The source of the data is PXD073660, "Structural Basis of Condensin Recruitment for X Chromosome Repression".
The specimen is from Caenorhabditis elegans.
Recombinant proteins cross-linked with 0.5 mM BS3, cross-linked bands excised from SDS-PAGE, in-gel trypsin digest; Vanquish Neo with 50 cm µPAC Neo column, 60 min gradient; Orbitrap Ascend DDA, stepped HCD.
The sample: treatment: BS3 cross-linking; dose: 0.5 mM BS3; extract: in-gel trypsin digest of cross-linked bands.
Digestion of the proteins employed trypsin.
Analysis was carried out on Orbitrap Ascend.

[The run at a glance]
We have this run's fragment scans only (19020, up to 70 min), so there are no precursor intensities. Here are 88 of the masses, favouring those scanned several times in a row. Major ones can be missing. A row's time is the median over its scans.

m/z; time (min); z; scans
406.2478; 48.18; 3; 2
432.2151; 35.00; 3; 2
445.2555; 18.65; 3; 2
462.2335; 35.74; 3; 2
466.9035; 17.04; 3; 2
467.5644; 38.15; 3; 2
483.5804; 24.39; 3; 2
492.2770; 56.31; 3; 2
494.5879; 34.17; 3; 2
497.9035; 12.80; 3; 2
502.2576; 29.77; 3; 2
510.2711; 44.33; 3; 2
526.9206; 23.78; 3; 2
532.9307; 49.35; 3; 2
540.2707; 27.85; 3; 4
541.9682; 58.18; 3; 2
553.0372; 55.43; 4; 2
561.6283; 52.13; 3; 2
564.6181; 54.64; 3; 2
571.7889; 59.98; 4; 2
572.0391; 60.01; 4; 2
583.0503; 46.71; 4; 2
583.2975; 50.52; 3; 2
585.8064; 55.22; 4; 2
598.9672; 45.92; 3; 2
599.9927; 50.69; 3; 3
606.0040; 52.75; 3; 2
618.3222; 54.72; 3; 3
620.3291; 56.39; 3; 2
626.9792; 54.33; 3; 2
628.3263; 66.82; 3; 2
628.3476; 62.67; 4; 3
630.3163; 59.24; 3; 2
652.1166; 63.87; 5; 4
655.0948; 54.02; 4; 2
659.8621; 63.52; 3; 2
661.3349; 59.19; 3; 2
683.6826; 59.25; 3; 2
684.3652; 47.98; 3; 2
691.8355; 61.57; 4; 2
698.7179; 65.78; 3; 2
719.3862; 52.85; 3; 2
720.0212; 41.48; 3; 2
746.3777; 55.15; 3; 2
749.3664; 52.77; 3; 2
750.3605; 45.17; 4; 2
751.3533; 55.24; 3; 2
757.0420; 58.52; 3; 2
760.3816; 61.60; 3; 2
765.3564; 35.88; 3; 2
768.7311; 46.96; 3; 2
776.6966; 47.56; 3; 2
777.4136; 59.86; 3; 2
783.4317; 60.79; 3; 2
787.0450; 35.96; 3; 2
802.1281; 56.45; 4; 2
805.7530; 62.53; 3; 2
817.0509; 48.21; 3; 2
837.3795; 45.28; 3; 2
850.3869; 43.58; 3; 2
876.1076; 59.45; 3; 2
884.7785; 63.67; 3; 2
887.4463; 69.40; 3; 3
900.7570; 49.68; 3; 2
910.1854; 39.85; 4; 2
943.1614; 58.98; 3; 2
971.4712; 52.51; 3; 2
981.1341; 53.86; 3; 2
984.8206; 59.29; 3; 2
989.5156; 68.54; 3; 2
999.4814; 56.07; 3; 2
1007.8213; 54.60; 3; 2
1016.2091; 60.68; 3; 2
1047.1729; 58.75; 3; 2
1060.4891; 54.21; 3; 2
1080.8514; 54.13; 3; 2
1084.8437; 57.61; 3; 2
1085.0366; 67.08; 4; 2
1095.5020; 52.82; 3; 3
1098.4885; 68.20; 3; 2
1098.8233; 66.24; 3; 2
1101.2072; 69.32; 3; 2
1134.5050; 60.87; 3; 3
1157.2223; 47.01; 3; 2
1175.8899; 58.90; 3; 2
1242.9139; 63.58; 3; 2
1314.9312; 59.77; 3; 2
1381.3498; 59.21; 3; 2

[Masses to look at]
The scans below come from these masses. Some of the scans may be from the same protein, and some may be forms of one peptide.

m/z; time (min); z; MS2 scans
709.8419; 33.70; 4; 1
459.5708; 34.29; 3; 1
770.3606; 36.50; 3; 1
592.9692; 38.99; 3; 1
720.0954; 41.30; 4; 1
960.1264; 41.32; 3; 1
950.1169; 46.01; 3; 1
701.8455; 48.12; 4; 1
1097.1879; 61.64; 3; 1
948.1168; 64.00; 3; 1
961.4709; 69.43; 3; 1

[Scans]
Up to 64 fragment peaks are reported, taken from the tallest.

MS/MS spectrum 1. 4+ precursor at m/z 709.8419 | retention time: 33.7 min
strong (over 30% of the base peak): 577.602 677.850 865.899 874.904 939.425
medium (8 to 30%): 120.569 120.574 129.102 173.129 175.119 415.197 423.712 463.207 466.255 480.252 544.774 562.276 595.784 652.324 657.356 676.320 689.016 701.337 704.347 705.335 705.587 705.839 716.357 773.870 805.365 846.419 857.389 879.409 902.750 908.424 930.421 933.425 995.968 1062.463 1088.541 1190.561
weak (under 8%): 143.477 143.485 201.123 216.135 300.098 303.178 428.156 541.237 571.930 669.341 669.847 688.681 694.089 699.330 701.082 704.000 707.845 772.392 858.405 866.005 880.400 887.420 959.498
Sequence: ISKQNM[+15.9949]QLEW[+15.9949]DQLKEQENVC[+57.0215]QR (probable, 90%)
Explained peaks: 173.129: a2; 175.119: y1; 201.123: b2; 216.135: internal SK; 303.178: y2; 415.197: b7-NH3^2; 423.712: b7^2; 463.207: y3; 480.252: b8^2; 544.774: b9^2; 562.276: y4; 595.784: y9^2; 652.324: y10^2; 676.320: y5; 701.337: b6-NH3; 705.335: parent-H2O^4; 705.587: parent-NH3^4; 705.839: parent-NH3^4 13C; 707.845: y11-NH3^2; 716.357: y11^2; 773.870: y12^2; 805.365: y6; 846.419: b7; 865.899: y13-H2O^2; 874.904: y13^2; 879.409: y20^3; 908.424: y21^3; 930.421: y14-H2O^2; 933.425: y7; 939.425: y14^2; 959.498: b8; 995.968: y15^2; 1062.463: y8; 1088.541: b9; 1190.561: y9

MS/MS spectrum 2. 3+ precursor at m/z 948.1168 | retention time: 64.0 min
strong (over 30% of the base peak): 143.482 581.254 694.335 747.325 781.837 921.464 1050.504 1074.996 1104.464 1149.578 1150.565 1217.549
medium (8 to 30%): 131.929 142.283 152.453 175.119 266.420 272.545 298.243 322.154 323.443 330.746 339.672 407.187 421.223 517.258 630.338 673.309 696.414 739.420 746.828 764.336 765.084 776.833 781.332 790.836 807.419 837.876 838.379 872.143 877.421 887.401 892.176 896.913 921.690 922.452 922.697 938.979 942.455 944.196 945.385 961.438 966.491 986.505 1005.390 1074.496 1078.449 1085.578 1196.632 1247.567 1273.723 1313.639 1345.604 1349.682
Sequence: unassigned

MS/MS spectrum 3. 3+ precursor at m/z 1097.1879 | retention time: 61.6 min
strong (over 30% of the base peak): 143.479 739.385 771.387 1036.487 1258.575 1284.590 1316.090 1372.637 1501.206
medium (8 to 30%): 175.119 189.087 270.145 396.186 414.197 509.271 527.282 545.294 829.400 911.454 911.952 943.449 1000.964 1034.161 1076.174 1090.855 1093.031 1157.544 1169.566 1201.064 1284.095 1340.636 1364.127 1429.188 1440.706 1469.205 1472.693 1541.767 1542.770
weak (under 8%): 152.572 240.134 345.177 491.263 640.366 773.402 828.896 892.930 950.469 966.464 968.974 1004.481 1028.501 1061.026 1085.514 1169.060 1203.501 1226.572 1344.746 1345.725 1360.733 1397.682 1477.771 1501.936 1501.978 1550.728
Sequence: STVGSILDDSELADTQDPSTNRAM[+15.9949]IFFWR picked at isotope +1 (likely, 80%) or STVGSILDDSELADTQDPSTNRAMIFFW[+15.9949]R picked at isotope +1 (unlikely, 15%)
Explained peaks (top candidate): 175.119: y1; 189.087: b2; 270.145: b3-H2O; 345.177: b4; 414.197: b5-H2O; 527.282: b6-H2O; 545.294: b6; 640.366: b7-H2O; 739.385: y12-CH4SO^2; 771.387: y12^2; 773.402: b8; 828.896: y13^2; 829.400: y13^2 13C; 892.930: y14^2; 911.454: y15-CH4SO^2; 911.952: y15-CH4SO^2 13C; 943.449: y15^2; 968.974: y16-CH4SO^2; 1000.964: y16^2; 1004.481: y17-CH4SO^2; 1034.161: y27^3; 1036.487: y17^2; 1061.026: y18-CH4SO^2; 1090.855: parent-H2O^3; 1093.031: y18^2; 1157.544: y19^2; 1169.060: y20-CH4SO^2; 1169.566: y20-CH4SO^2 13C; 1201.064: y20^2; 1226.572: y21-CH4SO^2; 1258.575: y21^2; 1284.095: y22-CH4SO^2; 1284.590: y22-CH4SO^2 13C; 1316.090: y22^2; 1340.636: y23-CH4SO^2; 1364.127: y23-NH3^2; 1372.637: y23^2; 1429.188: y24^2; 1469.205: y26-CH4SO^2; 1472.693: y25^2; 1477.771: y12-CH4SO; 1501.206: y26^2; 1541.767: y12; 1542.770: y12 13C; 1550.728: y27^2

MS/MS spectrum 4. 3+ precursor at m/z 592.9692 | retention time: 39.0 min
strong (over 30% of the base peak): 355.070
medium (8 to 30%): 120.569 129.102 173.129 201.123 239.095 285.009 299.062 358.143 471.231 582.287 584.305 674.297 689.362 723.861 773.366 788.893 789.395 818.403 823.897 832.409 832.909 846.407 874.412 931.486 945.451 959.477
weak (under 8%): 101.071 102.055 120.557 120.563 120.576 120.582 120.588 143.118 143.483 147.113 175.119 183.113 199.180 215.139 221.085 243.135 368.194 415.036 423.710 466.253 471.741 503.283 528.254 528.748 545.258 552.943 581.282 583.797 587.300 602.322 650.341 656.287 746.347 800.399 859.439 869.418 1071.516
Compared with scan 1, the neutral mass is about 1059.45 Da lighter. Recurring here: that scan's b2, b7 and b7^2.
Sequence: ISKQNM[+15.9949]QLEWDQLK (confident, 99%)
Explained peaks: 101.071: Q immonium; 102.055: E immonium; 129.102: y1-H2O; 147.113: y1; 173.129: a2; 183.113: b2-H2O; 201.123: b2; 423.710: b7^2; 471.741: b8-NH3^2; 503.283: y4; 587.300: parent-NH3^3; 689.362: y5; 788.893: y12^2; 789.395: y12^2 13C; 800.399: y6-H2O; 818.403: y6; 823.897: y13-NH3^2; 832.409: y13^2; 832.909: y13^2 13C; 846.407: b7; 931.486: y7; 1071.516: b9-NH3

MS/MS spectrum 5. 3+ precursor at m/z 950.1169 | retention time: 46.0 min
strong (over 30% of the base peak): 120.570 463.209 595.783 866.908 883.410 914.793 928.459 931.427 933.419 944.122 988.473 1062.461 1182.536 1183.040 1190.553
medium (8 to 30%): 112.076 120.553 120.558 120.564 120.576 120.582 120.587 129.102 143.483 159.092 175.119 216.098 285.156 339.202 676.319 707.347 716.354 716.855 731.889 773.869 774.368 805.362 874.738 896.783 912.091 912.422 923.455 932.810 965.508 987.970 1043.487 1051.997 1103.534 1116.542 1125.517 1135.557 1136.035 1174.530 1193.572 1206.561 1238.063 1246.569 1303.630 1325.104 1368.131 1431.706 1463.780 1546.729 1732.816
Against scan 1, the neutral mass is about 11.99 Da heavier. Shared peaks include that scan's y5, y6, y7, y8, y9, y9^2, y11^2 and y12^2. Shifted by that mass, divided by the ion's charge: that scan's y20^3 to 883.410, y21^3 to 912.422.
Sequence: ISK[+27.9949]QNM[+15.9949]QLEWDQLKEQENVC[+57.0215]QR (likely, 70%) or IS[+27.9949]KQNM[+15.9949]QLEWDQLKEQENVC[+57.0215]QR (unlikely, 15%)
Explained peaks (top candidate): 159.092: W immonium; 175.119: y1; 285.156: internal K[+27.9949]Q; 339.202: b3-H2O; 463.209: y3; 595.783: y9^2; 676.319: y5; 707.347: y11-H2O^2; 716.354: y11^2; 773.869: y12^2; 774.368: y12^2 13C; 805.362: y6; 866.908: y13^2; 883.410: y20^3; 912.422: y21^3; 931.427: y14^2; 933.419: y7; 944.122: parent-H2O^3; 987.970: y15^2; 988.473: y15^2 13C; 1043.487: y16-NH3^2; 1051.997: y16^2; 1062.461: y8; 1116.542: b9; 1125.517: y17^2; 1182.536: y18^2; 1183.040: y18^2 13C; 1190.553: y9; 1193.572: b19^2; 1238.063: y19-NH3^2; 1246.569: y19^2; 1303.630: y10; 1368.131: y21^2; 1431.706: y11; 1546.729: y12; 1732.816: y13

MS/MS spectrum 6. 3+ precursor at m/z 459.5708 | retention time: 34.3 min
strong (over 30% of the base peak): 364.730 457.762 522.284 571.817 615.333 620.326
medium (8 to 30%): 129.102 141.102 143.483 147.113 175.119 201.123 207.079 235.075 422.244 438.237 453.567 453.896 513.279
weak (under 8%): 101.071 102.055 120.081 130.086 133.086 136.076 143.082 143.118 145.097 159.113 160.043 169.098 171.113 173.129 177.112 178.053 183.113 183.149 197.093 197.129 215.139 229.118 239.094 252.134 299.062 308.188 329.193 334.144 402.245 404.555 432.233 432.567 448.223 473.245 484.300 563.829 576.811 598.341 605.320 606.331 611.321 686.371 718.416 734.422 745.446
Sequence: M[+15.9949]SVEADINGLRR (confident, 98%)
Explained peaks: 102.055: E immonium; 143.118: internal GL-CO; 171.113: internal GL; 175.119: y1; 201.123: internal VE-CO; 207.079: a2; 229.118: internal VE; 235.075: b2; 308.188: y5^2; 334.144: b3; 364.730: y6^2; 422.244: y7^2; 438.237: parent-CH4SO^3; 453.567: parent-H2O^3; 453.896: parent-NH3^3; 457.762: y8^2; 484.300: y4-NH3; 513.279: y9-H2O^2; 522.284: y9^2; 571.817: y10^2; 598.341: y5-NH3; 606.331: y11-H2O^2; 615.333: y11^2

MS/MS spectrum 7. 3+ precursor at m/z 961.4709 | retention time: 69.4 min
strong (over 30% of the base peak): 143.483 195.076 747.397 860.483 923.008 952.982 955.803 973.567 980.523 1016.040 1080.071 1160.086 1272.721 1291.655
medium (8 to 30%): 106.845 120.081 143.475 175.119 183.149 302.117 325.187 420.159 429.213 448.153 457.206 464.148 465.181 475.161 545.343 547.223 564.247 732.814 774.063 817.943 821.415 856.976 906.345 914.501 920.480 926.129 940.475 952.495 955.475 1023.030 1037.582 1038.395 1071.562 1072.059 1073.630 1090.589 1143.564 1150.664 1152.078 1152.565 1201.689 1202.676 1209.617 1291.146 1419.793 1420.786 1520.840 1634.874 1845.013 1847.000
Sequence: [+26.0157]-QM[+15.9949]YVC[+57.0215]QADPINTFAEVLISDLREK (likely, 80%)
Explained peaks: 120.081: F immonium; 302.117: b2; 325.187: internal PIN; 448.153: b3-NH3; 465.181: b3; 475.161: internal C[+57.0215]QAD; 545.343: y4; 547.223: b4-NH3; 564.247: b4; 747.397: y6; 817.943: y14^2; 860.483: y7; 906.345: b7-NH3; 914.501: y16-NH3^2; 923.008: y16^2; 955.475: parent-H2O^3; 955.803: parent-NH3^3; 973.567: y8; 980.523: y17^2; 1016.040: y18^2; 1038.395: b8; 1071.562: y19-NH3^2; 1072.059: y19-NH3^2 13C; 1080.071: y19^2; 1160.086: y20^2; 1201.689: y10; 1209.617: y21^2; 1272.721: y11; 1291.146: y22^2; 1291.655: y22^2 13C; 1419.793: y12; 1420.786: y12 13C; 1520.840: y13; 1634.874: y14; 1845.013: y16

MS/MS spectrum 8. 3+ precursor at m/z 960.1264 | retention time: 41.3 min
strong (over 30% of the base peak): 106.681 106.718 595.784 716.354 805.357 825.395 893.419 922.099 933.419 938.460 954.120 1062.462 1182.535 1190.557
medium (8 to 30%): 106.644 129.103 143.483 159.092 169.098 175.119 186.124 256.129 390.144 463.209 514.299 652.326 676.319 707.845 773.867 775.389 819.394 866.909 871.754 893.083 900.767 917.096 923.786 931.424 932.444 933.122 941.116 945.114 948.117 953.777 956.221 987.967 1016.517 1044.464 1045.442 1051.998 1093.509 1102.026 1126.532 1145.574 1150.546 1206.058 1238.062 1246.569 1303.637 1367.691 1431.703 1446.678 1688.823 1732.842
Sequence: ISK[+58.0055]QNM[+15.9949]QLEWDQLKEQENVC[+57.0215]QR (possible, 40%)
Explained peaks: 159.092: W immonium; 175.119: y1; 390.144: internal QNM[+15.9949]; 463.209: y3; 595.784: y9^2; 652.326: y10^2; 676.319: y5; 707.845: y11-NH3^2; 716.354: y11^2; 773.867: y12^2; 805.357: y6; 866.909: y13^2; 893.419: y20^3; 931.424: y14^2; 933.419: y7; 954.120: parent-H2O^3; 987.967: y15^2; 1044.464: y8-H2O; 1045.442: y8-NH3; 1051.998: y16^2; 1062.462: y8; 1093.509: b17-NH3^2; 1102.026: b17^2; 1150.546: y18-CH4SO^2; 1182.535: y18^2; 1190.557: y9; 1238.062: y19-NH3^2; 1246.569: y19^2; 1303.637: y10; 1431.703: y11

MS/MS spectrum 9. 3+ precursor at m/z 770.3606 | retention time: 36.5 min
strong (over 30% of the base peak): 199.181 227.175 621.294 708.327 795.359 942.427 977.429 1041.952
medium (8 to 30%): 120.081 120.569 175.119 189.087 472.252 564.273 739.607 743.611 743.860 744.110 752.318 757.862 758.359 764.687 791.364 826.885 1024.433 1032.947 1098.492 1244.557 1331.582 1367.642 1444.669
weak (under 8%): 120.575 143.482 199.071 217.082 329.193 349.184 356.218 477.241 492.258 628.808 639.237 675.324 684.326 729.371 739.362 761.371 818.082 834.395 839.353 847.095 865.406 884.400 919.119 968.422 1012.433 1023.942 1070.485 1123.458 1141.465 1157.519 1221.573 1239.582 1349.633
Sequence: LLEGEDAHLSSSQFSSGSQSSR (confident, 99%)
Explained peaks: 120.081: F immonium; 175.119: y1; 199.181: a2; 227.175: b2; 349.184: y3; 356.218: b3; 477.241: y4; 564.273: y5; 621.294: y6; 675.324: b13-H2O^2; 684.326: b13^2; 708.327: y7; 757.862: b14^2; 758.359: b14^2 13C; 764.687: parent-NH3^3; 791.364: y15^2; 795.359: y8; 826.885: y16^2; 865.406: b8; 884.400: y17^2; 942.427: y9; 968.422: y19-H2O^2; 977.429: y19^2; 1032.947: y20-H2O^2; 1041.952: y20^2; 1070.485: y10; 1098.492: y21^2; 1157.519: y11; 1221.573: b12-H2O; 1239.582: b12; 1244.557: y12; 1331.582: y13; 1349.633: b13-H2O; 1367.642: b13; 1444.669: y14

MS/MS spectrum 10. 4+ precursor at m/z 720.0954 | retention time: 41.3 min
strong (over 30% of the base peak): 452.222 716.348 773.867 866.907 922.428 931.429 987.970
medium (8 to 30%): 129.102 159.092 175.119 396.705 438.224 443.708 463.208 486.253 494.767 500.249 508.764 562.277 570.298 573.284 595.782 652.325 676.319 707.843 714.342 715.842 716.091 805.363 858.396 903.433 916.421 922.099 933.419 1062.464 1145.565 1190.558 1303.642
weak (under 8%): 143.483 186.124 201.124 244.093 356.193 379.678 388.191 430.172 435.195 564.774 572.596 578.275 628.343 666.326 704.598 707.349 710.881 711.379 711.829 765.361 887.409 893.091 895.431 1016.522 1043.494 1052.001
Relative to scan 1, this peptide measures about 41.01 Da heavier. The peaks in common include that scan's y6, y7, y8, y9, y9^2, y10^2, y11^2 and y12^2. Moved by the same mass, divided by the ion's charge: that scan's y20^3 to 893.091, y21^3 to 922.099.
Sequence: ISK[+57.0215]QNM[+15.9949]QLEWDQLKEQENVC[+57.0215]QR (likely, 70%)
Explained peaks: 159.092: W immonium; 175.119: y1; 201.124: b2; 244.093: internal DQ; 379.678: b6-NH3^2; 388.191: b6^2; 430.172: internal WDQ; 443.708: b7-NH3^2; 452.222: b7^2; 463.208: y3; 500.249: b8-NH3^2; 508.764: b8^2; 562.277: y4; 564.774: b9-NH3^2; 573.284: b9^2; 578.275: y13^3; 595.782: y9^2; 628.343: b5; 652.325: y10^2; 666.326: b10^2; 676.319: y5; 707.349: y11-H2O^2; 707.843: y11-NH3^2; 711.379: b6-CH4SO; 715.842: parent-NH3^4; 716.091: parent-NH3^4 13C; 716.348: y11^2; 765.361: y12-NH3^2; 773.867: y12^2; 805.363: y6; 858.396: y13-NH3^2; 866.907: y13^2; 893.091: y20^3; 903.433: b7; 922.099: y21^3; 922.428: y14-H2O^2; 931.429: y14^2; 933.419: y7; 987.970: y15^2; 1016.522: b8; 1043.494: y16-NH3^2; 1052.001: y16^2; 1062.464: y8; 1145.565: b9; 1190.558: y9; 1303.642: y10

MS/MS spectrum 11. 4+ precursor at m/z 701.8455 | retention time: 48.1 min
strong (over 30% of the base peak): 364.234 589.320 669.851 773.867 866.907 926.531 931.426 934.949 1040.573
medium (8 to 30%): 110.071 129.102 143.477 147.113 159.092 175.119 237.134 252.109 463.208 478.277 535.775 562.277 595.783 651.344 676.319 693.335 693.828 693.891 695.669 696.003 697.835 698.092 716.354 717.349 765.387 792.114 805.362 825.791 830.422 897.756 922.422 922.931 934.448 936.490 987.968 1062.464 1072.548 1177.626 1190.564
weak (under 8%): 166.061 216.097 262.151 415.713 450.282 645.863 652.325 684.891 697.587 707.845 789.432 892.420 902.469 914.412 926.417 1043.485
Against scan 1, the neutral mass is about 31.99 Da lighter. Recurring here: scan 1's y5, y6, y8, y9, y9^2, y10^2, y11^2 and y12^2. Shifted by that mass, divided by the ion's charge: scan 1's y21^3 to 897.756.
Sequence: ISKQNMQLEWDQLKEQENVC[+57.0215]QR (probable, 90%)
Explained peaks: 159.092: W immonium; 175.119: y1; 415.713: b7^2; 463.208: y3; 562.277: y4; 595.783: y9^2; 652.325: y10^2; 676.319: y5; 697.587: parent-NH3^4; 697.835: parent-NH3^4 13C; 698.092: parent-NH3^4 13C2; 707.845: y11-NH3^2; 716.354: y11^2; 773.867: y12^2; 805.362: y6; 830.422: b7; 866.907: y13^2; 897.756: y21^3; 922.422: y14-H2O^2; 922.931: y14-H2O^2 13C; 931.426: y14^2; 987.968: y15^2; 1043.485: y16-NH3^2; 1062.464: y8; 1072.548: b9; 1190.564: y9

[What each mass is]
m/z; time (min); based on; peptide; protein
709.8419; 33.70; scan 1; ISKQNM[+15.9949]QLEW[+15.9949]DQLKEQENVC[+57.0215]QR; dpy-27
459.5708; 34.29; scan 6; M[+15.9949]SVEADINGLRR; KRT14 of Homo sapiens (or a close relative), a contaminant
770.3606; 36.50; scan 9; LLEGEDAHLSSSQFSSGSQSSR; KRT14 of Homo sapiens (or a close relative), a contaminant
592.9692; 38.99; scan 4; ISKQNM[+15.9949]QLEWDQLK; dpy-27
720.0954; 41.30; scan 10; ISK[+57.0215]QNM[+15.9949]QLEWDQLKEQENVC[+57.0215]QR (uncertain); dpy-27, if the peptide is right
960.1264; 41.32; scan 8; ISK[+58.0055]QNM[+15.9949]QLEWDQLKEQENVC[+57.0215]QR (only a guess); dpy-27, if the peptide is right
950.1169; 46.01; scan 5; ISK[+27.9949]QNM[+15.9949]QLEWDQLKEQENVC[+57.0215]QR (site uncertain); dpy-27
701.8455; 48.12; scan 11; ISKQNMQLEWDQLKEQENVC[+57.0215]QR; dpy-27
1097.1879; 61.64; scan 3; STVGSILDDSELADTQDPSTNRAM[+15.9949]IFFWR picked at isotope +1 (site uncertain); capg-1
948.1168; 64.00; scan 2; unknown; -
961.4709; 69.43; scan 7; [+26.0157]-QM[+15.9949]YVC[+57.0215]QADPINTFAEVLISDLREK (uncertain); capg-1, if the peptide is right

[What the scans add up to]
- Scans 1, 4, 5 and 11: 2 peptides of Chromosome condensation protein dpy-27 (dpy-27, P48996). These scans cover residues 446-467 of its 1469 residues. Scans 8 and 10 may belong here too.
- Scans 6 and 9: 2 peptides of Keratin, type I cytoskeletal 14 (KRT14, P02533, Homo sapiens), a common contaminant. These scans cover residues 212-223 and 418-439 of its 472 residues.